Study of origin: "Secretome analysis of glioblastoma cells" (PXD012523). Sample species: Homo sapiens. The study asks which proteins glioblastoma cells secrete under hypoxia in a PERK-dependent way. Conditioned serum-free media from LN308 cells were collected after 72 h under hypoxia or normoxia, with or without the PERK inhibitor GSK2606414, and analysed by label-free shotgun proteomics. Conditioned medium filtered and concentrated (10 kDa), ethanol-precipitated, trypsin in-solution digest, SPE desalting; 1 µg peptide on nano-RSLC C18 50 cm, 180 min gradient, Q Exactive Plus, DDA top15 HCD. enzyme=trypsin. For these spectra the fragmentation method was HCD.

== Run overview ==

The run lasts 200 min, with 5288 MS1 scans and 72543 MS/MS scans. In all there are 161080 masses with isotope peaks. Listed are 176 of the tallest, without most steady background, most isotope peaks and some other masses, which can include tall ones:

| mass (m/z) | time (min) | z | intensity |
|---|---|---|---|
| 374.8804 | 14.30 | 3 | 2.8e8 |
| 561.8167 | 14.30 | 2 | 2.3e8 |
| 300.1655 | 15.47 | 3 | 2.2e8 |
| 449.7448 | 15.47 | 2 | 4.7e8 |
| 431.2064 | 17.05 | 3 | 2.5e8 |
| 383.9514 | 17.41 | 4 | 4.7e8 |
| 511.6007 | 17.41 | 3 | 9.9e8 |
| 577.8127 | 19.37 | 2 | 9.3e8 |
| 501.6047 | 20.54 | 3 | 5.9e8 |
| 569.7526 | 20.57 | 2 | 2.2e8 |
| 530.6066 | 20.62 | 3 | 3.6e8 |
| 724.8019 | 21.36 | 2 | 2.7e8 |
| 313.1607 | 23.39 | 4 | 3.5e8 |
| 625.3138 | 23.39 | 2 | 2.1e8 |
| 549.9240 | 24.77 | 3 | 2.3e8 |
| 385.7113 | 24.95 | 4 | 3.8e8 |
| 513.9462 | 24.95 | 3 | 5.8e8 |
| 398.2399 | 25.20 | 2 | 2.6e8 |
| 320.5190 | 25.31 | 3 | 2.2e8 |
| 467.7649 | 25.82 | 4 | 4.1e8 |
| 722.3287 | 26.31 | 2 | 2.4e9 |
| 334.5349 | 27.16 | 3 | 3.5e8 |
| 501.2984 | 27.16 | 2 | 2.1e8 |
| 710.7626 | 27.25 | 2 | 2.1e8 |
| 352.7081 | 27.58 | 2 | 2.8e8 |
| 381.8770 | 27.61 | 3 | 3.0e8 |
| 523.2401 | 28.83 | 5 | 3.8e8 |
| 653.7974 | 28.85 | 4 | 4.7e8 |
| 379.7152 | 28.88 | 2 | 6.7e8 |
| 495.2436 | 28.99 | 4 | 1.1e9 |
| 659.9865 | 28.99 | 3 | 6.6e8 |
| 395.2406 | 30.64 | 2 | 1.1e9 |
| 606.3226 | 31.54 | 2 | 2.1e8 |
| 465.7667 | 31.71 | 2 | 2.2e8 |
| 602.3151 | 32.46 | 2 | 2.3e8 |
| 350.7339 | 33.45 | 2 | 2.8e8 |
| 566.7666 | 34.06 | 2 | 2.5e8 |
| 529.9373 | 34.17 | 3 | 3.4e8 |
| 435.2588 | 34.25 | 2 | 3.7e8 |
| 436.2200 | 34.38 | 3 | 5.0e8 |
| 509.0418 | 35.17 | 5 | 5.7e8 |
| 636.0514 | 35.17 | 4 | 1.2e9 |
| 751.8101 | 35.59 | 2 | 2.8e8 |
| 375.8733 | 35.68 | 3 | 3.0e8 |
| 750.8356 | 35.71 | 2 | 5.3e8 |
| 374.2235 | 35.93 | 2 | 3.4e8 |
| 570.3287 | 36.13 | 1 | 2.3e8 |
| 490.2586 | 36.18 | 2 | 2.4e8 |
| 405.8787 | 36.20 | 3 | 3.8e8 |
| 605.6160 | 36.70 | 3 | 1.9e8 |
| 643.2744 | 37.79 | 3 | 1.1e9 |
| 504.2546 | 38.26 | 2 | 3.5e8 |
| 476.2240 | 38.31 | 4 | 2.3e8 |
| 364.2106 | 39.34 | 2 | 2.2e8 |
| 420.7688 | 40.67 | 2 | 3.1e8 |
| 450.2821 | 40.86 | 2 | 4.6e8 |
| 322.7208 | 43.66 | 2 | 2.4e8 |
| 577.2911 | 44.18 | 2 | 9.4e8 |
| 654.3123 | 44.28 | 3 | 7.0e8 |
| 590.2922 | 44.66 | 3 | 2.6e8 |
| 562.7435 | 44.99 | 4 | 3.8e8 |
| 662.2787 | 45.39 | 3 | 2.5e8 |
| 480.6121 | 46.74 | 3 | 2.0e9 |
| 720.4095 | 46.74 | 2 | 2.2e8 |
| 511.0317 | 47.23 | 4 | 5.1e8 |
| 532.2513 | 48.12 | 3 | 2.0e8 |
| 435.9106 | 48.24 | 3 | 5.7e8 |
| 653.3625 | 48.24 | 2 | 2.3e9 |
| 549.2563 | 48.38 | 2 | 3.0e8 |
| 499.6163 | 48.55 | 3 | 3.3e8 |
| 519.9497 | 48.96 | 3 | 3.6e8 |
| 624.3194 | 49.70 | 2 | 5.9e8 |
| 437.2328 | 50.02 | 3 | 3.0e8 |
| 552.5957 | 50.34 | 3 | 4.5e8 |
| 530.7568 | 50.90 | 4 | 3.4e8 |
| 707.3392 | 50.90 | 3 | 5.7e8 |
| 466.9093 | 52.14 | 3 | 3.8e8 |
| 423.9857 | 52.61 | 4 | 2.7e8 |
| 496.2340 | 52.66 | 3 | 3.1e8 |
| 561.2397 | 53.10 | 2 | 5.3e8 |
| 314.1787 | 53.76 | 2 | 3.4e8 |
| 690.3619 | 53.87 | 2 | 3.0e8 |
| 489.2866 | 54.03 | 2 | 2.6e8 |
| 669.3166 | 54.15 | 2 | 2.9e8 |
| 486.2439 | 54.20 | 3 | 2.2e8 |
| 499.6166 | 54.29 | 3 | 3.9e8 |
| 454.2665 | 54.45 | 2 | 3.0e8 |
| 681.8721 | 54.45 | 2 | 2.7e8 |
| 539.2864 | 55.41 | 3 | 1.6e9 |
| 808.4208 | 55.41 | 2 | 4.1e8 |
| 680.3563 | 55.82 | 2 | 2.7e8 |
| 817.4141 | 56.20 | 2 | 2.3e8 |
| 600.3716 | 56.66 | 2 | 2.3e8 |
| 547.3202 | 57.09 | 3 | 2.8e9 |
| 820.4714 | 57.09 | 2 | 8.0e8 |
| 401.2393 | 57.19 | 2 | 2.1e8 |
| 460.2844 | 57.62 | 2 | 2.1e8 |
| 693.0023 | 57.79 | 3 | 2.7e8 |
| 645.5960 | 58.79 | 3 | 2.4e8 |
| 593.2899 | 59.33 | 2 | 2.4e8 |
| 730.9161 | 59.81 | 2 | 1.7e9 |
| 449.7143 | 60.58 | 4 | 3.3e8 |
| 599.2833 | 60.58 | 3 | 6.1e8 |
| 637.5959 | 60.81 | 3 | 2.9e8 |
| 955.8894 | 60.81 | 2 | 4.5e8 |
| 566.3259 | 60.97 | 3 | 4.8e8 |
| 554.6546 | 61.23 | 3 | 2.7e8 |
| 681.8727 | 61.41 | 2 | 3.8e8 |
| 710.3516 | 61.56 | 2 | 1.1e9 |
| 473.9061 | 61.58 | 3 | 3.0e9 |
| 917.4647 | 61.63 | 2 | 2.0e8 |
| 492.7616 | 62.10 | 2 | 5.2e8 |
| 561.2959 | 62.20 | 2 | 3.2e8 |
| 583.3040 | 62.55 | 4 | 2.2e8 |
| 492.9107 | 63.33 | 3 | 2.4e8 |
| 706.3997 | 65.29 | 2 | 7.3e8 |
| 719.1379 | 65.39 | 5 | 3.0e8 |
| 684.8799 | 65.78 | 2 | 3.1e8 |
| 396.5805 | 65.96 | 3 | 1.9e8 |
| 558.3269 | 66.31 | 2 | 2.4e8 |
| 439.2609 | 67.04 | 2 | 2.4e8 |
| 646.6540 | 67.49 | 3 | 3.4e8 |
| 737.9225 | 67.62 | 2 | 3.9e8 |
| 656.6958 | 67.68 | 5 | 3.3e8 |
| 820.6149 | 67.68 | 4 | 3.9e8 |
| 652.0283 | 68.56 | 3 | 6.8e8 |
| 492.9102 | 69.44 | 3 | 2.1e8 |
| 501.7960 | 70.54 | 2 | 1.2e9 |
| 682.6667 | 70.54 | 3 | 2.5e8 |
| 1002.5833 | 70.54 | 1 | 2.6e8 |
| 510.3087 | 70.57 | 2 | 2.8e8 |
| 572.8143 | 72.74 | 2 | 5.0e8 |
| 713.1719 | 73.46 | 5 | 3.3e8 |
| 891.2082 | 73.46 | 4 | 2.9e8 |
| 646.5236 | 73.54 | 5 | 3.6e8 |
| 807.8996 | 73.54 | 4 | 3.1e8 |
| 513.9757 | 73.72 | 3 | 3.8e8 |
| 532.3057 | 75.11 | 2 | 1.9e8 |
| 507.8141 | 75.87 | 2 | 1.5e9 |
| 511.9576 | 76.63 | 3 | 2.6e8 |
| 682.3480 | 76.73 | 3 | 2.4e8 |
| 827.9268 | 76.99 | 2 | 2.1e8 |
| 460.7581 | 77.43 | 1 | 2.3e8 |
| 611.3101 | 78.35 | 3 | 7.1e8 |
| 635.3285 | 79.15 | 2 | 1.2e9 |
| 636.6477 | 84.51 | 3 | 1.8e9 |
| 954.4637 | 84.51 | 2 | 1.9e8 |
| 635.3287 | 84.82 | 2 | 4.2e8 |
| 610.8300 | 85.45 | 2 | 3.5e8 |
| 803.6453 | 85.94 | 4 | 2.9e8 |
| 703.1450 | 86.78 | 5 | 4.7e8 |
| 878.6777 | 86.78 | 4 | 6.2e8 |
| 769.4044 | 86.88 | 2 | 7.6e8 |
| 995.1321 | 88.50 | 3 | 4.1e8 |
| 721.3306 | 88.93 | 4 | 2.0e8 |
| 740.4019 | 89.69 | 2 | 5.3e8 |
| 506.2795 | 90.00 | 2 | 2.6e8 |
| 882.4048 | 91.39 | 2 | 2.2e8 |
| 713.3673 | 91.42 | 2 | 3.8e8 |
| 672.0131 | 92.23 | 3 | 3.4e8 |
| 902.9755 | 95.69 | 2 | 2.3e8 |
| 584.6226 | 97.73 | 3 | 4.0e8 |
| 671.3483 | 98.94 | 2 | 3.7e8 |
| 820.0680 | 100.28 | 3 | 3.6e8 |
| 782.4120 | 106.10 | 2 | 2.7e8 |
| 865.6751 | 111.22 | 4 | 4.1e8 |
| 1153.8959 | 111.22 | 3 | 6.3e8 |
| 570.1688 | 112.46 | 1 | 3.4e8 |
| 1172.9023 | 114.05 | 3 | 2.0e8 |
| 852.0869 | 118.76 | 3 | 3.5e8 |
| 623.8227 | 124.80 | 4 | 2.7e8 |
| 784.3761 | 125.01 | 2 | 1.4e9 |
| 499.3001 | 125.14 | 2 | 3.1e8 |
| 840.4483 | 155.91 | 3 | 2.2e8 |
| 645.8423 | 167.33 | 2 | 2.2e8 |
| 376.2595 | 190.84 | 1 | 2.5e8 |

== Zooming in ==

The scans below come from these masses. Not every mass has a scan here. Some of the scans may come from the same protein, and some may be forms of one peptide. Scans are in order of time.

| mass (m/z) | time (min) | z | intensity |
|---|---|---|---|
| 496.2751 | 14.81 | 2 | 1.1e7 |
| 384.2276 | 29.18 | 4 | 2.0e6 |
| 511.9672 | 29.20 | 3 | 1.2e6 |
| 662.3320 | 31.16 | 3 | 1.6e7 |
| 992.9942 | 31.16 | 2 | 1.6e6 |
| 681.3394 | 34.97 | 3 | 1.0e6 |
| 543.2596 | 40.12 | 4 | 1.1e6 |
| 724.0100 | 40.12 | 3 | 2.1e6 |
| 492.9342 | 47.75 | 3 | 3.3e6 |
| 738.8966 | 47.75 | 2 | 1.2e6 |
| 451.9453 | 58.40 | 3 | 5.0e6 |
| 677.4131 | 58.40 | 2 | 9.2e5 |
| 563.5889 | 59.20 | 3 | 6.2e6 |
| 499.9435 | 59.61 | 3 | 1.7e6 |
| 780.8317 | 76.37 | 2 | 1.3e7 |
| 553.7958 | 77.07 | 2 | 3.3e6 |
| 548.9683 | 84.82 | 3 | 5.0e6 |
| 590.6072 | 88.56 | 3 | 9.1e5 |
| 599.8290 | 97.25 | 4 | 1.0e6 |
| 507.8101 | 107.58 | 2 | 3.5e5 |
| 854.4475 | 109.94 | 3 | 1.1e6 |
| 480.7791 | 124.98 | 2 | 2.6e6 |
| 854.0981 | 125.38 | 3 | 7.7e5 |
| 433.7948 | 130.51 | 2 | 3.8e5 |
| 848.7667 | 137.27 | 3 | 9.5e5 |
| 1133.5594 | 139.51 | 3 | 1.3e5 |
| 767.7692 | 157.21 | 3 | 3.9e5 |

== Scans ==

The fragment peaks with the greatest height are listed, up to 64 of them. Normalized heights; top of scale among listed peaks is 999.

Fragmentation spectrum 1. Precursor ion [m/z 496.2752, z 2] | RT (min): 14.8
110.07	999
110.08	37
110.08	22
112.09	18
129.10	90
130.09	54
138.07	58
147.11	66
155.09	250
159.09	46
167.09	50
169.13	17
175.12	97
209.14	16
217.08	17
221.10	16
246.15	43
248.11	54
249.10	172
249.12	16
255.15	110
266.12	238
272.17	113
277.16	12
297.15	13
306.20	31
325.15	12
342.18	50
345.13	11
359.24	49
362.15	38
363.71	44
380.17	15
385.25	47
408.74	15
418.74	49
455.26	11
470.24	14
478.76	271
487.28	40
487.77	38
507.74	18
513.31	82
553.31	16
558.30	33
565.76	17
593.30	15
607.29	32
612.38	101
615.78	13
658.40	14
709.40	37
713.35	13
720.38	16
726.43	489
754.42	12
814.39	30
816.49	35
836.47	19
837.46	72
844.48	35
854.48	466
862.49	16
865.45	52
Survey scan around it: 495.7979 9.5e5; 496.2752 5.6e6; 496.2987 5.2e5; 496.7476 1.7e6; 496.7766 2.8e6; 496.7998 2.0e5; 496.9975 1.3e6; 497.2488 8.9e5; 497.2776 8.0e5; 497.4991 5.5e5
Matched peaks:
m/z 110.07: immonium H
m/z 112.09: immonium R-NH3
m/z 175.12: y1
m/z 248.11: b2-H2O
m/z 249.10: b2-NH3
m/z 255.15: y2-NH3
m/z 266.12: b2
m/z 272.17: y2
m/z 342.18: QNV internal
m/z 362.15: b3-H2O
m/z 363.71: y6++
m/z 380.17: b3
m/z 385.25: y3
m/z 455.26: NVQL internal
m/z 487.77: prec-NH3++
m/z 513.31: y4
m/z 607.29: b5
m/z 612.38: y5
m/z 709.40: y6-NH3
m/z 720.38: b6
m/z 726.43: y6
m/z 837.46: y7-NH3
m/z 854.48: y7
Call: HQNVQLPR
Posterior probability: 0.99
From: Polypyrimidine tract-binding protein 1 (PTBP1, P26599)

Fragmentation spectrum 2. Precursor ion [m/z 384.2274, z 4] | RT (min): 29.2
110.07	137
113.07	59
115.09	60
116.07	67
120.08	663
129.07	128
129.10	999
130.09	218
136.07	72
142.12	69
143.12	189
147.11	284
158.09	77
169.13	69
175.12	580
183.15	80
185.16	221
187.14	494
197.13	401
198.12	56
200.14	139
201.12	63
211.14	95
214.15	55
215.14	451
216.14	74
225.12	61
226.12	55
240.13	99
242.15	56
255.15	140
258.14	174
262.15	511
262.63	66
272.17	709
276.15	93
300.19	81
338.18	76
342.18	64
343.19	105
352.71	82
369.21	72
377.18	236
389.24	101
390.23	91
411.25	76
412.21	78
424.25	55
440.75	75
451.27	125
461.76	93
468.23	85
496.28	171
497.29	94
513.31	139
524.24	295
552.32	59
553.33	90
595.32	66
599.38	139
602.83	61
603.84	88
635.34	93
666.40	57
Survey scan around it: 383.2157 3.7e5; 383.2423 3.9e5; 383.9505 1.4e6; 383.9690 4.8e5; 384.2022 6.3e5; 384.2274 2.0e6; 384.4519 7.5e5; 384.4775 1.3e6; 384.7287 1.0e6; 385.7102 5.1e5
Relative to scan 1, the neutral mass is about 542.34 Da heavier. The peaks in common include that scan's y1, y2 and y4.
Matched peaks:
m/z 110.07: immonium H
m/z 158.09: y1-NH3
m/z 175.12: y1
m/z 187.14: a2
m/z 197.13: b2-H2O
m/z 215.14: b2
m/z 255.15: y2-NH3
m/z 272.17: y2
m/z 461.76: b8++
m/z 513.31: y4
m/z 595.32: y10-NH3++
m/z 603.84: y10++
Call: ITLSKHQNVQLPR
Posterior probability: 0.99
From: Polypyrimidine tract-binding protein 1 (PTBP1, P26599)

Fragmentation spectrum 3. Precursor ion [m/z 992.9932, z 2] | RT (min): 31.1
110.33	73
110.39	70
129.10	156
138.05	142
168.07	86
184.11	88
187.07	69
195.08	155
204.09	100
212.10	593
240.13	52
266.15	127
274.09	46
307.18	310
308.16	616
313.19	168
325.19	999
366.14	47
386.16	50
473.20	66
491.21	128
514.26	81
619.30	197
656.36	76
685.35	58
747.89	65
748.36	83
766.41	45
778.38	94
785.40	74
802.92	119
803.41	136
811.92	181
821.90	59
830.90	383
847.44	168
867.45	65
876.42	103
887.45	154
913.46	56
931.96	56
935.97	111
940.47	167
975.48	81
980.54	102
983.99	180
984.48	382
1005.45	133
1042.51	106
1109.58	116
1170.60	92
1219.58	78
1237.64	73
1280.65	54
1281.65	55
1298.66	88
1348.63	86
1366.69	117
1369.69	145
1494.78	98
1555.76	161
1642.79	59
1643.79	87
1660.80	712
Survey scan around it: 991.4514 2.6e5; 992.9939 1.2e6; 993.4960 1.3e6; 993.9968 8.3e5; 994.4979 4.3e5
Matched peaks:
m/z 184.11: a2
m/z 187.07: GE internal
m/z 195.08: b2-NH3
m/z 212.10: b2
m/z 307.18: b3-H2O
m/z 308.16: b3-NH3
m/z 313.19: PSK internal
m/z 325.19: b3
m/z 473.20: y5-H2O
m/z 491.21: y5
m/z 514.26: QEKQ internal
m/z 619.30: y6
m/z 656.36: PSKETI internal
m/z 747.89: b13++
m/z 766.41: b7
m/z 802.92: b14-H2O++
m/z 803.41: b14-NH3++
m/z 811.92: b14++
m/z 821.90: y15-H2O++
m/z 830.90: y15++
m/z 847.44: b15++
m/z 867.45: b8
m/z 887.45: y16++
m/z 931.96: b17-NH3++
m/z 935.97: y17++
m/z 940.47: b17++
m/z 980.54: b9
m/z 983.99: prec-H2O++
m/z 984.48: prec-NH3++
m/z 1005.45: y9
m/z 1109.58: b10
m/z 1219.58: y11
m/z 1237.64: b11
m/z 1348.63: y12
m/z 1366.69: b12
m/z 1494.78: b13
m/z 1642.79: y15-H2O
m/z 1643.79: y15-NH3
m/z 1660.80: y15
Call: NPLPSKETIEQEKQAGES
Posterior probability: 0.99
From: Thymosin beta-4 (TMSB4X, P62328)

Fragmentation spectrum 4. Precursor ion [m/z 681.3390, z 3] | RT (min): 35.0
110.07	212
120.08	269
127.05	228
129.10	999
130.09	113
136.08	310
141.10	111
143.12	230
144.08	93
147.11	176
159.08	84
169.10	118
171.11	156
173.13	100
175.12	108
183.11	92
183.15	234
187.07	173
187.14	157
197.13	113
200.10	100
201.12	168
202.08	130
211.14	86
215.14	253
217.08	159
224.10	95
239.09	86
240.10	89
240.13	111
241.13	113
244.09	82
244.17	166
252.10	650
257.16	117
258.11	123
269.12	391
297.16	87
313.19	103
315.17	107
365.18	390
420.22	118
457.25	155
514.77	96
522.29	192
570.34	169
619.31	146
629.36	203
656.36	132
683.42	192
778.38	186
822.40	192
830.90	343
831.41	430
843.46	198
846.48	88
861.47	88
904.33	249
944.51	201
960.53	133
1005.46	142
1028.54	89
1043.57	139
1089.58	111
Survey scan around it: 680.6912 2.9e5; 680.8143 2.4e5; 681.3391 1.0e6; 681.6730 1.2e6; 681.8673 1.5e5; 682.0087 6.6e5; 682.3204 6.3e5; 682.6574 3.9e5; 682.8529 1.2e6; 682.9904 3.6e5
Matched peaks:
m/z 144.08: a1
m/z 217.08: y2-H2O
m/z 240.10: AGE-H2O internal
m/z 241.13: a2
m/z 252.10: b2-NH3
m/z 258.11: AGE internal
m/z 269.12: b2
m/z 313.19: PSK internal
m/z 365.18: b3-NH3
m/z 619.31: y6
m/z 656.36: PSKETI internal
m/z 822.40: y15-NH3++
m/z 830.90: y15++
m/z 831.41: y15++ M+1
m/z 1005.46: y9
Call: (cam)-NPLPSKETIEQEKQAGES
Posterior probability: 0.30
From: Thymosin beta-4 (TMSB4X, P62328), if the peptide is right

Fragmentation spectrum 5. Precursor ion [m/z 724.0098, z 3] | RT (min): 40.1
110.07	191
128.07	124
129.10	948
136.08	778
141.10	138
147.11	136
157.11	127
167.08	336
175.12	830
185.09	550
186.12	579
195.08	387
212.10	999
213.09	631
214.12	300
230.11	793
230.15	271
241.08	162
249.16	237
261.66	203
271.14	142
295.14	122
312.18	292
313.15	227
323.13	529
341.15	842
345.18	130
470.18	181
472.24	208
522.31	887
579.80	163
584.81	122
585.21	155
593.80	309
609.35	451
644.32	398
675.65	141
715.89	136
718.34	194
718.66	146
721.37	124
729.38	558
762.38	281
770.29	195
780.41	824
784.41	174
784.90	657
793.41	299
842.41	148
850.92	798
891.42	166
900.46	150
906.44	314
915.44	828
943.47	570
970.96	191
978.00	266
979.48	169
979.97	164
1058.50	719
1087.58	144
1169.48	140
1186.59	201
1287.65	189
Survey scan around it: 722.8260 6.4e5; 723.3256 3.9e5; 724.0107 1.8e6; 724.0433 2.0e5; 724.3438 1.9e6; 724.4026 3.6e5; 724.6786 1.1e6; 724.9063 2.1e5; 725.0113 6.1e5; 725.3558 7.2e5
Matched peaks:
m/z 110.07: immonium H
m/z 128.07: a1
m/z 136.08: immonium Y
m/z 157.11: y1-H2O
m/z 175.12: y1
m/z 185.09: a2
m/z 195.08: b2-H2O
m/z 213.09: b2
m/z 230.15: TK internal
m/z 261.66: y4++
m/z 312.18: y2
m/z 313.15: a3
m/z 323.13: b3-H2O
m/z 341.15: b3
m/z 345.18: TKD internal
m/z 470.18: b4
m/z 472.24: y8++
m/z 522.31: y4
m/z 585.21: b5
m/z 593.80: y10++
m/z 609.35: y5
m/z 644.32: y11++
m/z 718.34: prec-NH3+++
m/z 729.38: y13++
m/z 770.29: b7
m/z 780.41: y7
m/z 784.41: y14-H2O++
m/z 784.90: y14-NH3++
m/z 793.41: y14++
m/z 842.41: y15-NH3++
m/z 850.92: y15++
m/z 906.44: y16-H2O++
m/z 915.44: y16++
m/z 943.47: y8
m/z 970.96: y17-NH3++
m/z 979.48: y17++
m/z 1058.50: y9
m/z 1186.59: y10
m/z 1287.65: y11
Call: (+26)-EGQEDQGLTKDYGNSPLHR
Posterior probability: 0.90
From: Polypyrimidine tract-binding protein 1 (PTBP1, P26599)

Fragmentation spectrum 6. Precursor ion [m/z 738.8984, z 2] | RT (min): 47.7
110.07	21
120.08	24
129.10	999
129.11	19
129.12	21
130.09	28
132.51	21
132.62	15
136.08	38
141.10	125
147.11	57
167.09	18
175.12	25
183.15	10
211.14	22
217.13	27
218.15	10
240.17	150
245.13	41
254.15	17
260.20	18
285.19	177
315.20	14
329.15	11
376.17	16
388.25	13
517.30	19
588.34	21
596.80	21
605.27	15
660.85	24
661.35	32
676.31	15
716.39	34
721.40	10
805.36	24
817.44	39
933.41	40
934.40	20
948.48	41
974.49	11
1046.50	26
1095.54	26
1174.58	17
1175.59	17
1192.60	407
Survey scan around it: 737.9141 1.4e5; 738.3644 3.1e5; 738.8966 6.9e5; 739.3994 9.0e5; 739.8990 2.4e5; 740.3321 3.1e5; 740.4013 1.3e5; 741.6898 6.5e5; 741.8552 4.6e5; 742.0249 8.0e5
Matched peaks:
m/z 120.08: immonium F
m/z 129.10: a1
m/z 130.09: y1-NH3
m/z 147.11: y1
m/z 217.13: PF-CO internal
m/z 245.13: PF internal
m/z 260.20: y2
m/z 285.19: b2
m/z 329.15: AEQ internal
m/z 376.17: PFM internal
m/z 388.25: y3
m/z 517.30: y4
m/z 596.80: y11++
m/z 605.27: PFMTGA internal
m/z 660.85: y12++
m/z 661.35: y12++ M+1
m/z 716.39: y7
m/z 817.44: y8
m/z 948.48: y9
m/z 1095.54: y10
m/z 1174.58: y11-H2O
m/z 1175.59: y11-H2O M+1
m/z 1192.60: y11
Call: (cam)-VKPFMTGAAEQIK
Posterior probability: 0.85
From: Translationally-controlled tumor protein (TPT1, P13693) (or a close relative)

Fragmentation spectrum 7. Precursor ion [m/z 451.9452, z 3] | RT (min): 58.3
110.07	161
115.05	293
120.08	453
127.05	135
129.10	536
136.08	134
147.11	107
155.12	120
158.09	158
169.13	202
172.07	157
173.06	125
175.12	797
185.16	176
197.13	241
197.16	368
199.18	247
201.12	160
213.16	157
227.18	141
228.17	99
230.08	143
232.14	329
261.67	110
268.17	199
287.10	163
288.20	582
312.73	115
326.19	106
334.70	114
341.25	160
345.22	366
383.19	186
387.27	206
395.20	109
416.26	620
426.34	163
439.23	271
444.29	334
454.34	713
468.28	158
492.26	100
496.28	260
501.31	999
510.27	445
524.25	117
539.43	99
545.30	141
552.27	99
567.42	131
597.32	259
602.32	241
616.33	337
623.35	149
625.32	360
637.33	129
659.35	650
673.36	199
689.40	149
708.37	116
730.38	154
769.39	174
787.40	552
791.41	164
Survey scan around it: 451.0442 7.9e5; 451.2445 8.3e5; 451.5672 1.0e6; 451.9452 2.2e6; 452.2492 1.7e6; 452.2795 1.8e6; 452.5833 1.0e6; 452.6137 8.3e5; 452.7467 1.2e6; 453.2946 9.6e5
Matched peaks:
m/z 158.09: y1-NH3
m/z 172.07: GGG internal
m/z 175.12: y1
m/z 228.17: b2
m/z 230.08: GGD internal
m/z 287.10: GGGD internal
m/z 288.20: y2
m/z 312.73: b6++
m/z 341.25: b3
m/z 387.27: y3
m/z 426.34: a4
m/z 444.29: y4
m/z 454.34: b4
m/z 501.31: y5
m/z 539.43: a5
m/z 567.42: b5
m/z 673.36: y7
m/z 730.38: y8
m/z 769.39: y9-H2O
m/z 787.40: y9
Call: KVLIIGGGDGGVLR
Posterior probability: 0.99
From: Spermidine synthase (SRM, P19623)

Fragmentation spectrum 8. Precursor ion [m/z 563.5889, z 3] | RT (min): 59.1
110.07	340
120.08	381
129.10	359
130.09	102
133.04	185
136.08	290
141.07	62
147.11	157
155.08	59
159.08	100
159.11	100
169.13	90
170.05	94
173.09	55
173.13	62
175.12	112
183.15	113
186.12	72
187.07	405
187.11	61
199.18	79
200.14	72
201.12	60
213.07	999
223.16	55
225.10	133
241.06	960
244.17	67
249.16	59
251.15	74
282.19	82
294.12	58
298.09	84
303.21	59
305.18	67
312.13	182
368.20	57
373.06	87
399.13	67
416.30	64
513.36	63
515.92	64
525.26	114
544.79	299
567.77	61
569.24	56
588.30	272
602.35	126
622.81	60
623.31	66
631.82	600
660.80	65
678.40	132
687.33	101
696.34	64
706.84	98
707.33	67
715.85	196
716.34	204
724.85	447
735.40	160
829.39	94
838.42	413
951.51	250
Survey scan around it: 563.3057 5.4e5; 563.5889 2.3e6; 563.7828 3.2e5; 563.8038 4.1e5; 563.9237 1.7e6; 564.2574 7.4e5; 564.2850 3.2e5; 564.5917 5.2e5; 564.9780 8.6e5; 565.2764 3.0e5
Matched peaks:
m/z 110.07: immonium H
m/z 120.08: immonium F
m/z 129.10: y1-H2O
m/z 130.09: y1-NH3
m/z 133.04: immonium C(cam)
m/z 147.11: y1
m/z 155.08: PG internal
m/z 159.08: GE-CO internal
m/z 187.07: GE internal
m/z 200.14: y3-NH3++
m/z 213.07: a2
m/z 223.16: HI-CO internal
m/z 225.10: SH internal
m/z 241.06: b2
m/z 251.15: HI internal
m/z 282.19: y4++
m/z 294.12: SSH-H2O internal
m/z 298.09: b3
m/z 303.21: y2
m/z 312.13: SSH internal
m/z 416.30: y3
m/z 515.92: y13+++
m/z 544.79: y8++
m/z 588.30: y9++
m/z 622.81: y10-H2O++
m/z 623.31: y10-NH3++
m/z 631.82: y10++
m/z 678.40: y5
m/z 687.33: y11-H2O++
m/z 696.34: y11++
m/z 715.85: y12-H2O++
m/z 716.34: y12-NH3++
m/z 724.85: y12++
m/z 838.42: y6
m/z 951.51: y7
Call: C(pyrocam)PGESSHIC(cam)DFIRK
Posterior probability: 0.75
From: Palmitoyl-protein thioesterase 1 (PPT1, P50897), if the peptide is right

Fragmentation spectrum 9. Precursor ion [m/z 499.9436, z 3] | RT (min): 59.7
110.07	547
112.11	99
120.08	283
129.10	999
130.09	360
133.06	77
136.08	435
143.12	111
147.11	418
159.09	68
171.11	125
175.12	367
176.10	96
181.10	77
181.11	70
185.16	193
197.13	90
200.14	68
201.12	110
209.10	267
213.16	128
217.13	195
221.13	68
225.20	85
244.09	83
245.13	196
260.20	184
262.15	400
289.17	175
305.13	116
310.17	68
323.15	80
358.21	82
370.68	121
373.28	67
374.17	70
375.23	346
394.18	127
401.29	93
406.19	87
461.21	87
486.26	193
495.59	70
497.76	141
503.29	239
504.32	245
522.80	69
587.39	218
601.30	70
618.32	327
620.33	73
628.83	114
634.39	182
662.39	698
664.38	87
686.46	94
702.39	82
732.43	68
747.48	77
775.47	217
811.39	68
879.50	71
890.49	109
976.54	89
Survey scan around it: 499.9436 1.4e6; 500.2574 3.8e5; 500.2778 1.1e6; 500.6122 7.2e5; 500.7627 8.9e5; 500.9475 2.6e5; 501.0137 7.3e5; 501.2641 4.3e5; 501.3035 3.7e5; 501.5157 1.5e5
Matched peaks:
m/z 110.07: immonium H
m/z 120.08: immonium F
m/z 129.10: y1-H2O
m/z 130.09: y1-NH3
m/z 147.11: y1
m/z 181.11: a2
m/z 209.10: b2
m/z 260.20: y2
m/z 305.13: b3-H2O
m/z 310.17: b6++
m/z 323.15: b3
m/z 358.21: y6-NH3++
m/z 374.17: PFE internal
m/z 394.18: b4
m/z 497.76: b9++
m/z 504.32: y4
m/z 732.43: y6
m/z 879.50: y7
m/z 976.54: y8
Call: HANAKPFEVPFLK
Posterior probability: 0.99
From: ADP-sugar pyrophosphatase (NUDT5, Q9UKK9)

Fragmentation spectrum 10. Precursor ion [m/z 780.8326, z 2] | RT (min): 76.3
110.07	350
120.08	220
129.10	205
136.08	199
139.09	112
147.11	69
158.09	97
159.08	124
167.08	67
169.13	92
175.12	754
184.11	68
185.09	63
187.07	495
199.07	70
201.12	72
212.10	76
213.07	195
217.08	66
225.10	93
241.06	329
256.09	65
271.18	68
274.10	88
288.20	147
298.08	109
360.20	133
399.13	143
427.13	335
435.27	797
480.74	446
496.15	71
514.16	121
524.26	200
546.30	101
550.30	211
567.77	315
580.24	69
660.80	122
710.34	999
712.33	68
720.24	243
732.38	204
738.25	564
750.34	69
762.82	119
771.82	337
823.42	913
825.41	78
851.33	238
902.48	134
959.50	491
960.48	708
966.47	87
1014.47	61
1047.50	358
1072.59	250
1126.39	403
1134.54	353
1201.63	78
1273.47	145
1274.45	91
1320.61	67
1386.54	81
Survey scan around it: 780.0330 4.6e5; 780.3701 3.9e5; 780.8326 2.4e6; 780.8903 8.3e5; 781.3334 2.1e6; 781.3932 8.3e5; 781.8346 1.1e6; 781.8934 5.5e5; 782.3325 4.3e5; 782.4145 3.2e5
Matched peaks:
m/z 110.07: immonium H
m/z 120.08: immonium F
m/z 158.09: y1-NH3
m/z 159.08: GE-CO internal
m/z 175.12: y1
m/z 187.07: GE internal
m/z 199.07: ES-H2O internal
m/z 213.07: a2
m/z 217.08: ES internal
m/z 225.10: SH internal
m/z 241.06: b2
m/z 256.09: GES-H2O internal
m/z 271.18: y2-NH3
m/z 274.10: GES internal
m/z 288.20: y2
m/z 298.08: b3
m/z 399.13: a4
m/z 427.13: b4
m/z 435.27: y3
m/z 480.74: y7++
m/z 496.15: b5-H2O
m/z 514.16: b5
m/z 524.26: y8++
m/z 550.30: y4
m/z 567.77: y9++
m/z 660.80: y11++
m/z 720.24: b7-H2O
m/z 738.25: b7
m/z 771.82: prec-H2O++
m/z 823.42: y6
m/z 851.33: b8
m/z 960.48: y7
m/z 1047.50: y8
m/z 1126.39: b10
m/z 1134.54: y9
m/z 1273.47: b11
m/z 1320.61: y11
m/z 1386.54: b12
Call: C(pyrocam)PGESSHIC(cam)DFIR
Posterior probability: 0.75
From: Palmitoyl-protein thioesterase 1 (PPT1, P50897), if the peptide is right

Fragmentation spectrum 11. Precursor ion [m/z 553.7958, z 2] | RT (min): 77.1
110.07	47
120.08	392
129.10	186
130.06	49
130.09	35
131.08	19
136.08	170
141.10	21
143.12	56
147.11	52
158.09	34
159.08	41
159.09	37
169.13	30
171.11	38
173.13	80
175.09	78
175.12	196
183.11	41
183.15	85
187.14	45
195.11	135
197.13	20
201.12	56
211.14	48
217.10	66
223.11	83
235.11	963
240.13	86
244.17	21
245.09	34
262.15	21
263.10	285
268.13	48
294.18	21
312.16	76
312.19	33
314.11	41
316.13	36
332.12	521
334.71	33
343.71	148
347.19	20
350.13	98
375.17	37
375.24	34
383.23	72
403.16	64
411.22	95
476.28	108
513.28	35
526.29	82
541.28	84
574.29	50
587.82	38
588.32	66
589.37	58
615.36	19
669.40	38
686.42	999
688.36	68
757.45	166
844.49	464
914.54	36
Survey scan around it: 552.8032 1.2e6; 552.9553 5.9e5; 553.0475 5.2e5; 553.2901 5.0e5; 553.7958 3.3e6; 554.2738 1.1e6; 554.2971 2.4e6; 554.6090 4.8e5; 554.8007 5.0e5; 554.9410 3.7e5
Matched peaks:
m/z 120.08: immonium F
m/z 131.08: SA-CO internal
m/z 158.09: y1-NH3
m/z 159.08: SA internal
m/z 173.13: IS-CO internal
m/z 175.12: y1
m/z 183.11: IS-H2O internal
m/z 183.15: PL-CO internal
m/z 201.12: IS internal
m/z 211.14: PL internal
m/z 235.11: a2
m/z 245.09: b2-H2O
m/z 262.15: y2
m/z 263.10: b2
m/z 294.18: PLT-H2O internal
m/z 312.19: PLT internal
m/z 332.12: b3-H2O
m/z 334.71: y6-H2O++
m/z 343.71: y6++
m/z 350.13: b3
m/z 375.24: y3
m/z 383.23: APLT internal
m/z 403.16: b4-H2O
m/z 476.28: y4
m/z 589.37: y5
m/z 686.42: y6
m/z 757.45: y7
m/z 844.49: y8
Call: DFSAPLTISR
Posterior probability: 0.99
From: PDZ and LIM domain protein 4 (PDLIM4, P50479)

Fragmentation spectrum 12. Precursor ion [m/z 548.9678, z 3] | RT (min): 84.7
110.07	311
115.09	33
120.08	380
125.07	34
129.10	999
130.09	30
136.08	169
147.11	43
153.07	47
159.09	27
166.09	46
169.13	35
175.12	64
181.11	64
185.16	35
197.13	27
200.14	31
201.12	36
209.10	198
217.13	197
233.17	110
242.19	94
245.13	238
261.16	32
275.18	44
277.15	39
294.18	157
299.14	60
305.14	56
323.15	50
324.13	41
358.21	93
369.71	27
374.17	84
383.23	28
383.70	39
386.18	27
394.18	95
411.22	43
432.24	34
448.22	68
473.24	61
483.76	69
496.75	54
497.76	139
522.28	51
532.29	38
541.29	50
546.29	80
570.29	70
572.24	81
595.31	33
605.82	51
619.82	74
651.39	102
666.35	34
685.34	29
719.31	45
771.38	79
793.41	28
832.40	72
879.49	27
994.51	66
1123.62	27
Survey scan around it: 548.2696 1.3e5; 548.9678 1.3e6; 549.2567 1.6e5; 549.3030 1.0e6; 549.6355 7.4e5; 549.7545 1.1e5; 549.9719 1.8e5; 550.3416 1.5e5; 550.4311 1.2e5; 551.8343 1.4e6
Compared with scan 9, the neutral mass is about 147.07 Da heavier. Shared peaks include scan 9's b2, b3, b4 and b9++. Shifted by that mass, divided by the ion's charge: that scan's b6++ to 383.70 (b7++ here), y1 to 294.18 (y2 here), y4 to 651.39 (y5 here), y6 to 879.49 (y7 here), y8 to 1123.62 (y9 here).
Matched peaks:
m/z 110.07: immonium H
m/z 120.08: immonium F
m/z 166.09: y1
m/z 181.11: a2
m/z 209.10: b2
m/z 277.15: y2-NH3
m/z 294.18: y2
m/z 305.14: b3-H2O
m/z 323.15: b3
m/z 358.21: PFL internal
m/z 374.17: PFE internal
m/z 383.70: b7++
m/z 394.18: b4
m/z 448.22: b8++
m/z 473.24: PFEV internal
m/z 497.76: b9++
m/z 522.28: b5
m/z 546.29: b10++
m/z 619.82: b11++
m/z 651.39: y5
m/z 879.49: y7
m/z 994.51: b9
m/z 1123.62: y9
Call: HANAKPFEVPFLKF
Posterior probability: 0.99
From: ADP-sugar pyrophosphatase (NUDT5, Q9UKK9)

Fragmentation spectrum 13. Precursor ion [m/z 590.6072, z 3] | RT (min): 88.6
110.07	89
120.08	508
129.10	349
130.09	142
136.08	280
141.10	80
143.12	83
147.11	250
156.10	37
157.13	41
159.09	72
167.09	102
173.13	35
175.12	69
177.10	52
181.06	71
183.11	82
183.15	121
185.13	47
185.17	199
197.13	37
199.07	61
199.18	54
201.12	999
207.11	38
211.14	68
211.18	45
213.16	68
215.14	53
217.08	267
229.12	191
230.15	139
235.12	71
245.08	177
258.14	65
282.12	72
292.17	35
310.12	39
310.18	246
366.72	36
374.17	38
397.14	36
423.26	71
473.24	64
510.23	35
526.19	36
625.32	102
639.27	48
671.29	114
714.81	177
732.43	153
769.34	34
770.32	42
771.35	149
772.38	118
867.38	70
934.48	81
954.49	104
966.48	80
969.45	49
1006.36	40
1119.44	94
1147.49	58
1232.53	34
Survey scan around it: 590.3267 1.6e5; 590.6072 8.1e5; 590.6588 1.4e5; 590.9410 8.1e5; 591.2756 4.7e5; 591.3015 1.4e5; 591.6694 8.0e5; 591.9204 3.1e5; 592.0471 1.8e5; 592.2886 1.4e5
Matched peaks:
m/z 110.07: immonium H
m/z 120.08: immonium F
m/z 129.10: y1-H2O
m/z 130.09: y1-NH3
m/z 136.08: immonium Y
m/z 147.11: y1
m/z 201.12: a2
m/z 217.08: DE-CO internal
m/z 229.12: b2
m/z 245.08: DE internal
m/z 282.12: SH(cam) internal
m/z 292.17: y2-H2O
m/z 310.18: y2
m/z 397.14: SH(cam)D internal
m/z 423.26: y3
m/z 526.19: SH(cam)DE internal
m/z 625.32: y5
m/z 671.29: y10++
m/z 714.81: y11++
m/z 771.35: y12++
m/z 867.38: b7
m/z 1147.49: y9
m/z 1232.53: b10
Call: DLISH(cam)DEMFSDIYK
Posterior probability: 0.90
From: Translationally-controlled tumor protein (TPT1, P13693)

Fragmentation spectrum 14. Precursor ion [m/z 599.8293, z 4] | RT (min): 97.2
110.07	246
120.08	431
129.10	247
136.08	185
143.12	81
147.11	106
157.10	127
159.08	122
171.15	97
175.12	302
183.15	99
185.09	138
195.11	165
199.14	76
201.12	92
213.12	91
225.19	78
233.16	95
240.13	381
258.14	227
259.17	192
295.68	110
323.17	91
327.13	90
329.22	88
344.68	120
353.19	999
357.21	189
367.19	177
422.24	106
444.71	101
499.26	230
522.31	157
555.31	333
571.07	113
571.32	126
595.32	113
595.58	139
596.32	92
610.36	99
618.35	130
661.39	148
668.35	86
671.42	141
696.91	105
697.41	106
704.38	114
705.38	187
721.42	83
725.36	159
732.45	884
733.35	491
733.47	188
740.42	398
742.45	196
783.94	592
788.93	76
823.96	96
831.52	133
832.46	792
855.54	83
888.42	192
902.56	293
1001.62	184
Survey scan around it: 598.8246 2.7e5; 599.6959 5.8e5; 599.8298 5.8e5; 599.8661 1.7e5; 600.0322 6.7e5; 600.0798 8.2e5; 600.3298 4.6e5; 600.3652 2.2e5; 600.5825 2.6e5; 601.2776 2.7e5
Matched peaks:
m/z 110.07: immonium H
m/z 120.08: immonium F
m/z 175.12: y1
m/z 201.12: a2
m/z 367.19: b6++
m/z 499.26: b4
m/z 555.31: y15+++
m/z 571.07: y20++++
m/z 571.32: y20++++ M+1
m/z 595.32: prec-H2O++++
m/z 595.58: prec-NH3++++
m/z 596.32: b5
m/z 661.39: y11++
m/z 668.35: b12++
m/z 696.91: y12++
m/z 697.41: y12++ M+1
m/z 704.38: y6-NH3
m/z 721.42: y6
m/z 725.36: b13++
m/z 740.42: y13++
m/z 783.94: y14++
m/z 823.96: y15-NH3++
m/z 832.46: y15++
Call: DLRNPHPSSAFLNLIGFVSRR
Posterior probability: 0.99
From: Biliverdin reductase A (BLVRA, P53004)

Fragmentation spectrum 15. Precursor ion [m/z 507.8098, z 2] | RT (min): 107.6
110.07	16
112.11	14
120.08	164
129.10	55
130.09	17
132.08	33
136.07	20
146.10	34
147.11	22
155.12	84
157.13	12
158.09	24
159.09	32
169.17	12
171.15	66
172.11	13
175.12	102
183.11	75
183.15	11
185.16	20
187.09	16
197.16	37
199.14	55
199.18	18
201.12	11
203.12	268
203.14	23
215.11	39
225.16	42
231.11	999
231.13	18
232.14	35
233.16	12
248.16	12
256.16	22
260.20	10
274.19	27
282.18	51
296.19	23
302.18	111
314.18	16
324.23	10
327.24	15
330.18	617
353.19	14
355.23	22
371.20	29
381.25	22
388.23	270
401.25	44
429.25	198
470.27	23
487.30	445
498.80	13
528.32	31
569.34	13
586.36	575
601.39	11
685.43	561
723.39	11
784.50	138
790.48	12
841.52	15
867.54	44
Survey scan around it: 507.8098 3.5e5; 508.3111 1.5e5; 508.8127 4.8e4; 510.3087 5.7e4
Matched peaks:
m/z 120.08: immonium F
m/z 146.10: a1
m/z 158.09: y1-NH3
m/z 171.15: VV-CO internal
m/z 175.12: y1
m/z 199.14: VV internal
m/z 203.12: a2
m/z 215.11: y2-NH3
m/z 231.11: b2
m/z 232.14: y2
m/z 256.16: GVV internal
m/z 302.18: a3
m/z 314.18: y3-NH3
m/z 330.18: b3
m/z 355.23: GVVV internal
m/z 371.20: y4-NH3
m/z 388.23: y4
m/z 401.25: a4
m/z 429.25: b4
m/z 470.27: y5-NH3
m/z 487.30: y5
m/z 498.80: prec-H2O++
m/z 528.32: b5
m/z 569.34: y6-NH3
m/z 586.36: y6
m/z 685.43: y7
m/z 784.50: y8
m/z 841.52: y9
Call: (+26)-FGVVVVGVGR
Posterior probability: 0.85
From: Biliverdin reductase A (BLVRA, P53004)

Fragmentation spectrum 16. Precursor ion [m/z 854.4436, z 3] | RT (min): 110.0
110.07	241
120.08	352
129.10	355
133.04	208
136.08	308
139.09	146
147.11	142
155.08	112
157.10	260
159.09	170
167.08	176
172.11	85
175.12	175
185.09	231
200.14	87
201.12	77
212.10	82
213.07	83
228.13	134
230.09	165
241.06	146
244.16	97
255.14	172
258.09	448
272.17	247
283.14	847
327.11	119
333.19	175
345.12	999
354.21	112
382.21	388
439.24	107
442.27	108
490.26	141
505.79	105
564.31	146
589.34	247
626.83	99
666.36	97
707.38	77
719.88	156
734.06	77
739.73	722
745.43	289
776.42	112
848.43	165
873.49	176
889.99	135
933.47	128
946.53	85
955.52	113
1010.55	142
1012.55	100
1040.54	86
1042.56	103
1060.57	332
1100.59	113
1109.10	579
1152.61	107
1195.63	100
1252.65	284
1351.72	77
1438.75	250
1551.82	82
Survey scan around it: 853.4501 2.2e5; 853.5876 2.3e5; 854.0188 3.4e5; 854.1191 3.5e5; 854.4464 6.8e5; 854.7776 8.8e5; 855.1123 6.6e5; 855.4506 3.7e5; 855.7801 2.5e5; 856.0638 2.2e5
Matched peaks:
m/z 110.07: immonium H
m/z 120.08: immonium F
m/z 129.10: VG-CO internal
m/z 133.04: a1
m/z 157.10: VG internal
m/z 167.08: PS-H2O internal
m/z 175.12: y1
m/z 185.09: PS internal
m/z 200.14: IN-CO internal
m/z 201.12: IS internal
m/z 228.13: IN internal
m/z 230.09: a2
m/z 255.14: y2-NH3
m/z 258.09: b2
m/z 272.17: y2
m/z 327.11: b3-H2O
m/z 345.12: b3
m/z 439.24: PPMI internal
m/z 442.27: y4
m/z 589.34: y5
m/z 626.83: y12++
m/z 666.36: PPMINL internal
m/z 719.88: y14++
m/z 739.73: y21+++
m/z 745.43: y7
m/z 776.42: y15++
m/z 848.43: prec-H2O+++
m/z 873.49: y8
m/z 889.99: y17++
m/z 946.53: y18++
m/z 1010.55: y9
m/z 1060.57: y20++
m/z 1109.10: y21++
m/z 1152.61: y22++
m/z 1195.63: y11
m/z 1252.65: y12
m/z 1351.72: y13
m/z 1438.75: y14
m/z 1551.82: y15
Call: C(cam)PSPPMINLISVGGQHQGVFGLPR
Posterior probability: 0.99
From: Palmitoyl-protein thioesterase 1 (PPT1, P50897)

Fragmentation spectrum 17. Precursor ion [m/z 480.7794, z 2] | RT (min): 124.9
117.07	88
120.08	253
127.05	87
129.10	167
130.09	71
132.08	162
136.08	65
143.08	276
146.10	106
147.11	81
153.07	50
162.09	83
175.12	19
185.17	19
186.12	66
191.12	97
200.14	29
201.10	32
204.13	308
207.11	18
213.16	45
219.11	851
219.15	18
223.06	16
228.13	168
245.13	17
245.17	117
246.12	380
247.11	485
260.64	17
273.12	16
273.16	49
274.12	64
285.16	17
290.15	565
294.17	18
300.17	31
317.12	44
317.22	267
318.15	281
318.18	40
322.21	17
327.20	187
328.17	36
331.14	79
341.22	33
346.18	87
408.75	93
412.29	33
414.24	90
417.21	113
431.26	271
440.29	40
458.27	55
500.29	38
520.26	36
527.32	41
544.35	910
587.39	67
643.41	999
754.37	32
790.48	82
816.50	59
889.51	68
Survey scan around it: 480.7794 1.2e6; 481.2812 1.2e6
Matched peaks:
m/z 120.08: immonium F
m/z 129.10: y1-H2O
m/z 130.09: y1-NH3
m/z 143.08: a2
m/z 147.11: y1
m/z 153.07: b2-H2O
m/z 200.14: y2-H2O
m/z 228.13: NL internal
m/z 290.15: a3
m/z 318.15: b3
m/z 322.21: y6++
m/z 327.20: VNL internal
m/z 417.21: b4
m/z 527.32: y5-NH3
m/z 544.35: y5
m/z 643.41: y6
m/z 790.48: y7
Call: (+26)-GSFVVNLAK
Posterior probability: 0.75
From: Protocadherin beta-10 (PCDHB10, Q9UN67) (or a close relative), if the peptide is right

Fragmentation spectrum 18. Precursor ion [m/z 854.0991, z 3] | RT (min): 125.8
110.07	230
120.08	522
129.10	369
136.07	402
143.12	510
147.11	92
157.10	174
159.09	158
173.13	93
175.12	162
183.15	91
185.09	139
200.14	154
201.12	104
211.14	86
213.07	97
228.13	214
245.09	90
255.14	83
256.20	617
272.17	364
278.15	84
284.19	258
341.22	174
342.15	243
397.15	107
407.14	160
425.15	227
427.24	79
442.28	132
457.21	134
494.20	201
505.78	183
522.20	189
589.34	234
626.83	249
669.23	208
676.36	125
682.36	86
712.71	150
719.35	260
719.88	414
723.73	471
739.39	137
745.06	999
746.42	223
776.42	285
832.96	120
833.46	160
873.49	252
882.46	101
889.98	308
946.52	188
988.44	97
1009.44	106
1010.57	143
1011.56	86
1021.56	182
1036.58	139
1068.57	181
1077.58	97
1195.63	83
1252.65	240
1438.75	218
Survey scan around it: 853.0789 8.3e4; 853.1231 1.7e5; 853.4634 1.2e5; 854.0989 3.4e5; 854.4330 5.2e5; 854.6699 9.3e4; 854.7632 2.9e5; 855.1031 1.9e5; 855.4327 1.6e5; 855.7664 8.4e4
Relative to scan 16, this peptide measures about 1.03 Da lighter. Shared peaks include that scan's y11, y12, y12++, y14, y14++, y15++, y17++ and y18++.
Matched peaks:
m/z 110.07: immonium H
m/z 120.08: immonium F
m/z 129.10: VG-CO internal
m/z 157.10: VG internal
m/z 173.13: IS-CO internal
m/z 175.12: y1
m/z 183.15: LP-CO internal
m/z 185.09: PS internal
m/z 200.14: IN-CO internal
m/z 201.12: IS internal
m/z 211.14: LP internal
m/z 213.07: a2
m/z 228.13: IN internal
m/z 245.09: PM(ox) internal
m/z 255.14: y2-NH3
m/z 272.17: y2
m/z 341.22: INL internal
m/z 342.15: PPM(ox) internal
m/z 397.15: a4
m/z 407.14: b4-H2O
m/z 425.15: b4
m/z 442.28: y4
m/z 494.20: a5
m/z 505.78: y9++
m/z 522.20: b5
m/z 589.34: y5
m/z 626.83: y12++
m/z 669.23: b6
m/z 676.36: y13++
m/z 682.36: PPM(ox)INL internal
m/z 719.88: y14++
m/z 745.06: y21+++
m/z 776.42: y15++
m/z 832.96: y16++
m/z 833.46: y16++ M+1
m/z 873.49: y8
m/z 889.98: y17++
m/z 946.52: y18++
m/z 1009.44: b9
m/z 1068.57: y20++
m/z 1195.63: y11
m/z 1252.65: y12
m/z 1438.75: y14
Call: C(pyrocam)PSPPM(ox)INLISVGGQHQGVFGLPR
Posterior probability: 0.55
Runners-up: C(pyrocam)PSPP(ox)MINLISVGGQHQGVFGLPR - 0.15
Same sequence; the site is what is uncertain.
From: Palmitoyl-protein thioesterase 1 (PPT1, P50897), if the peptide is right

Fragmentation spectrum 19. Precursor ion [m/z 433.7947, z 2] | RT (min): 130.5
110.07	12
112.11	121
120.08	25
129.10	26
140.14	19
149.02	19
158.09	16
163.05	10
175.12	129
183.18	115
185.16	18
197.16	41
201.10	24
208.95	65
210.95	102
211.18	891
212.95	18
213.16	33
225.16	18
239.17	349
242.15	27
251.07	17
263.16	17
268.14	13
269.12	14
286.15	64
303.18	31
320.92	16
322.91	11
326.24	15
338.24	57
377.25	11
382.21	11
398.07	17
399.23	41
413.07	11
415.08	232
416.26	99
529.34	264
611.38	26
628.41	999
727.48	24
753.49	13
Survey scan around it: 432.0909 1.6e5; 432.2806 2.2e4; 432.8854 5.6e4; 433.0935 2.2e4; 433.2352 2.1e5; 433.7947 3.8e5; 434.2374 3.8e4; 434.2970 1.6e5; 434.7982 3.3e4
Matched peaks:
m/z 112.11: a1
m/z 158.09: y1-NH3
m/z 175.12: y1
m/z 185.16: VL-CO internal
m/z 211.18: a2
m/z 213.16: VL internal
m/z 239.17: b2
m/z 242.15: LQ internal
m/z 286.15: y2-NH3
m/z 303.18: y2
m/z 326.24: VLL internal
m/z 338.24: b3
m/z 399.23: y3-NH3
m/z 416.26: y3
m/z 529.34: y4
m/z 611.38: y5-NH3
m/z 628.41: y5
m/z 727.48: y6
Call: (+26)-IVVLLQR
Posterior probability: 0.80
From: Proteasome activator complex subunit 1 (PSME1, Q06323), if the peptide is right

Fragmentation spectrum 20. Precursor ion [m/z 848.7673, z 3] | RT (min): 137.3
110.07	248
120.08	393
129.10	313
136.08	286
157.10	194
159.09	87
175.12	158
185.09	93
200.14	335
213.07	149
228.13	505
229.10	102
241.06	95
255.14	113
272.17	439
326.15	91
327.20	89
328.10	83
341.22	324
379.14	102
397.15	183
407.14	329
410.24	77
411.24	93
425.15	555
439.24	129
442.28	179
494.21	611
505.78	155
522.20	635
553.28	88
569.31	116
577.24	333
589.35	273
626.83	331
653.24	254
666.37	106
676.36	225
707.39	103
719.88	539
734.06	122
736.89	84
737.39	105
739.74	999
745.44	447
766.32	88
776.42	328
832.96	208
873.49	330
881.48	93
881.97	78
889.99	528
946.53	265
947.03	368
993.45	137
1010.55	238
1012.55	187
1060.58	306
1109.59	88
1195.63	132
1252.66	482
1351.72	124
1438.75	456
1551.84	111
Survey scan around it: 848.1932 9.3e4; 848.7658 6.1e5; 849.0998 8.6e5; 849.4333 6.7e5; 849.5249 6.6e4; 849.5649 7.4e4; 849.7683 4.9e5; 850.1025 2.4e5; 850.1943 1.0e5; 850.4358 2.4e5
Against scan 16, the neutral mass is about 17.03 Da lighter. Recurring here: that scan's y14, y14++, y15, y15++, y17++, y18++, y20++ and y21+++. Moved by the same mass: scan 16's b2 to 241.06, b3 to 328.10.
Matched peaks:
m/z 110.07: immonium H
m/z 120.08: immonium F
m/z 129.10: VG-CO internal
m/z 157.10: VG internal
m/z 175.12: y1
m/z 185.09: PS internal
m/z 200.14: IN-CO internal
m/z 213.07: a2
m/z 228.13: IN internal
m/z 229.10: PM internal
m/z 241.06: b2
m/z 255.14: y2-NH3
m/z 272.17: y2
m/z 326.15: PPM internal
m/z 328.10: b3
m/z 341.22: INL internal
m/z 397.15: a4
m/z 407.14: b4-H2O
m/z 425.15: b4
m/z 439.24: PPMI internal
m/z 442.28: y4
m/z 494.21: a5
m/z 505.78: y9++
m/z 522.20: b5
m/z 553.28: PPMIN internal
m/z 569.31: PMINL internal
m/z 589.35: y5
m/z 626.83: y12++
m/z 653.24: b6
m/z 676.36: y13++
m/z 719.88: y14++
m/z 739.74: y21+++
m/z 745.44: y7
m/z 776.42: y15++
m/z 832.96: y16++
m/z 873.49: y8
m/z 881.48: y17-NH3++
m/z 889.99: y17++
m/z 946.53: y18++
m/z 947.03: y18++ M+1
m/z 993.45: b9
m/z 1010.55: y9
m/z 1060.58: y20++
m/z 1195.63: y11
m/z 1252.66: y12
m/z 1351.72: y13
m/z 1438.75: y14
m/z 1551.84: y15
Call: C(pyrocam)PSPPMINLISVGGQHQGVFGLPR
Posterior probability: 0.75
From: Palmitoyl-protein thioesterase 1 (PPT1, P50897), if the peptide is right

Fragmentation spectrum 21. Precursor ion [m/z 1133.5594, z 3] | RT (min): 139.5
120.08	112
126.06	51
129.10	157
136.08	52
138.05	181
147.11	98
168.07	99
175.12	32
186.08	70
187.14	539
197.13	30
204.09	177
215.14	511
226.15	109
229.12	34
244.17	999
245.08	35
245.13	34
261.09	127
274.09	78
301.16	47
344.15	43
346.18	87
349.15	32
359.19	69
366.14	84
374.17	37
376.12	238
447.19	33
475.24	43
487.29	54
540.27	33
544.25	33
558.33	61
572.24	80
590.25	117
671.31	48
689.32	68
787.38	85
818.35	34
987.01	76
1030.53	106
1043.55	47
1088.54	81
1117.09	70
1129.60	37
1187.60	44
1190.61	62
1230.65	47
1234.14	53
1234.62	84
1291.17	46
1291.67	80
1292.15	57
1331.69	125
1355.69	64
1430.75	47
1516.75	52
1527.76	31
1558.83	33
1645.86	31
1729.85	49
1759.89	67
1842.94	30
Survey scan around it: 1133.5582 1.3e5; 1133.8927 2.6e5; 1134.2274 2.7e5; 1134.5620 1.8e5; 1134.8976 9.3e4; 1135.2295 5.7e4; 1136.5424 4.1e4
Matched peaks:
m/z 120.08: immonium F
m/z 129.10: y1-H2O
m/z 147.11: y1
m/z 187.14: a2
m/z 197.13: b2-H2O
m/z 215.14: b2
m/z 226.15: y2-H2O
m/z 229.12: VE internal
m/z 244.17: y2
m/z 245.08: ED internal
m/z 245.13: LM internal
m/z 261.09: ME internal
m/z 344.15: EDV internal
m/z 346.18: b3
m/z 349.15: NSF internal
m/z 359.19: y3
m/z 374.17: LME internal
m/z 376.12: MED internal
m/z 487.29: y4
m/z 572.24: b5-H2O
m/z 590.25: b5
m/z 671.31: b6-H2O
m/z 689.32: b6
m/z 818.35: b7
m/z 987.01: y18++
m/z 1030.53: y9
m/z 1043.55: y19++
m/z 1117.09: y20++
m/z 1129.60: y10
m/z 1190.61: y21++
m/z 1230.65: y11
m/z 1234.14: y22++
m/z 1291.17: y23++
m/z 1291.67: y23++ M+1
m/z 1331.69: y12
m/z 1355.69: y24++
m/z 1430.75: y13
m/z 1558.83: y14
m/z 1645.86: y15
m/z 1759.89: y16
Call: TLMEDVENSFFLNVNSQVTTVC(cam)QALAKDPK
Posterior probability: 0.99
From: Palmitoyl-protein thioesterase 1 (PPT1, P50897)

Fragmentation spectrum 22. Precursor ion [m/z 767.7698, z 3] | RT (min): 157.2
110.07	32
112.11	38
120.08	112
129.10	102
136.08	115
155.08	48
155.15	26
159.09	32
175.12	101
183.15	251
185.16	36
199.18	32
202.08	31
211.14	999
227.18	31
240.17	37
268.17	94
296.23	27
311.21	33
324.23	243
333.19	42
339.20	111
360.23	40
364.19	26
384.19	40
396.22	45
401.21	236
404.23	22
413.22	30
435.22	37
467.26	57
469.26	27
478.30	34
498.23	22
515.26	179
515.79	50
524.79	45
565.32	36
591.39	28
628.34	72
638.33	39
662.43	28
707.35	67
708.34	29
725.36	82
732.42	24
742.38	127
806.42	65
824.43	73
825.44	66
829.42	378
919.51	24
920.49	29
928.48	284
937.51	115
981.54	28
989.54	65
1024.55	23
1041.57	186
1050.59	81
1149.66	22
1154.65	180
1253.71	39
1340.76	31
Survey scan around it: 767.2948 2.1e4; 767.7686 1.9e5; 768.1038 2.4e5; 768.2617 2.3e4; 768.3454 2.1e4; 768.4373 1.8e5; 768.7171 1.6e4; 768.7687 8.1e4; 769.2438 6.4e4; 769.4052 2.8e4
Matched peaks:
m/z 112.11: a1
m/z 155.08: PG internal
m/z 175.12: y1
m/z 183.15: a2
m/z 199.18: LL-CO internal
m/z 202.08: NS internal
m/z 211.14: b2
m/z 227.18: LL internal
m/z 268.17: IPG internal
m/z 296.23: a3
m/z 324.23: b3
m/z 339.20: AIPG internal
m/z 384.19: y3-NH3
m/z 396.22: PGLAG internal
m/z 401.21: y3
m/z 467.26: PGLAGA internal
m/z 478.30: b5
m/z 498.23: y4-NH3
m/z 515.26: y4
m/z 591.39: b6
m/z 628.34: y5
m/z 662.43: b7
m/z 725.36: y6-NH3
m/z 742.38: y6
m/z 829.42: y7
m/z 928.48: y8
m/z 989.54: y20++
m/z 1041.57: y9
m/z 1154.65: y10
m/z 1253.71: y11
m/z 1340.76: y12
Call: (+26)-IAIPGLAGAGNSVLLVSNLNPER
Posterior probability: 0.90
From: Polypyrimidine tract-binding protein 1 (PTBP1, P26599)

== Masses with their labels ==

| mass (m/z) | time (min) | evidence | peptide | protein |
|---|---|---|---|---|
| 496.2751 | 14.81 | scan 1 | HQNVQLPR | PTBP1 |
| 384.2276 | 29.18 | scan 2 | ITLSKHQNVQLPR | PTBP1 |
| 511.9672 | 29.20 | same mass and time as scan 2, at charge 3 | ITLSKHQNVQLPR | PTBP1 |
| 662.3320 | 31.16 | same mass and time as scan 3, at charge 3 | NPLPSKETIEQEKQAGES | TMSB4X |
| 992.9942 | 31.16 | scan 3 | NPLPSKETIEQEKQAGES | TMSB4X |
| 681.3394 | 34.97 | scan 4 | (cam)-NPLPSKETIEQEKQAGES (only a guess) | TMSB4X, if the peptide is right |
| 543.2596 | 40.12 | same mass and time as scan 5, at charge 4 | (+26)-EGQEDQGLTKDYGNSPLHR | PTBP1 |
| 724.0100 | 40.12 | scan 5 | (+26)-EGQEDQGLTKDYGNSPLHR | PTBP1 |
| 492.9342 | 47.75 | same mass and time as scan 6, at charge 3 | (cam)-VKPFMTGAAEQIK | TPT1 (or a close relative) |
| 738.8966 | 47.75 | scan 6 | (cam)-VKPFMTGAAEQIK | TPT1 (or a close relative) |
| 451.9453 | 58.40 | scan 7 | KVLIIGGGDGGVLR | SRM |
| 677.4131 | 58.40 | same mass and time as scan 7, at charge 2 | KVLIIGGGDGGVLR | SRM |
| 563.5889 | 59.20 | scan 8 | C(pyrocam)PGESSHIC(cam)DFIRK (uncertain) | PPT1, if the peptide is right |
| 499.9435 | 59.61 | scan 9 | HANAKPFEVPFLK | NUDT5 |
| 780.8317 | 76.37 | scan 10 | C(pyrocam)PGESSHIC(cam)DFIR (uncertain) | PPT1, if the peptide is right |
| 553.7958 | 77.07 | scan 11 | DFSAPLTISR | PDLIM4 |
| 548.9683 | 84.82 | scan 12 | HANAKPFEVPFLKF | NUDT5 |
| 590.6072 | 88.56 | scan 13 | DLISH(cam)DEMFSDIYK | TPT1 |
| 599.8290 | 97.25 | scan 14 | DLRNPHPSSAFLNLIGFVSRR | BLVRA |
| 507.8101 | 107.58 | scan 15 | (+26)-FGVVVVGVGR | BLVRA |
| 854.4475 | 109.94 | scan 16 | C(cam)PSPPMINLISVGGQHQGVFGLPR | PPT1 |
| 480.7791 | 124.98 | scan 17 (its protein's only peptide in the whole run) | (+26)-GSFVVNLAK (uncertain) | PCDHB10 (or a close relative), if the peptide is right (rests on one peptide) |
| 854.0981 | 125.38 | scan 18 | C(pyrocam)PSPPM(ox)INLISVGGQHQGVFGLPR (uncertain) | PPT1, if the peptide is right |
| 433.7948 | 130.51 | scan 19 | (+26)-IVVLLQR (uncertain) | PSME1, if the peptide is right |
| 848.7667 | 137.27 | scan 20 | C(pyrocam)PSPPMINLISVGGQHQGVFGLPR (uncertain) | PPT1, if the peptide is right |
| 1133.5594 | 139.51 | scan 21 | TLMEDVENSFFLNVNSQVTTVC(cam)QALAKDPK | PPT1 |
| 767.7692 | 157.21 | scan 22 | (+26)-IAIPGLAGAGNSVLLVSNLNPER | PTBP1 |

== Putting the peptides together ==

- Scans 1, 2, 5 and 22: 4 peptides of Polypyrimidine tract-binding protein 1 (PTBP1, P26599). These scans cover residues 352-374 and 432-463 of its 557 residues.
- Scans 6 and 13: 2 peptides of Translationally-controlled tumor protein (TPT1, P13693). These scans cover residues 6-19 and 111-123 of its 172 residues. 1 of the peptides could also come from a close relative.
- Scans 9 and 12: 2 peptides of ADP-sugar pyrophosphatase (NUDT5, Q9UKK9). These scans cover residues 206-219 of its 219 residues.
- Scans 14 and 15: 2 peptides of Biliverdin reductase A (BLVRA, P53004). These scans cover residues 9-18 and 26-46 of its 296 residues.
- Scans 16 and 21: 2 peptides of Palmitoyl-protein thioesterase 1 (PPT1, P50897). These scans cover residues 75-104 and 128-151 of its 306 residues. Scans 8, 10, 18 and 20 may belong here too.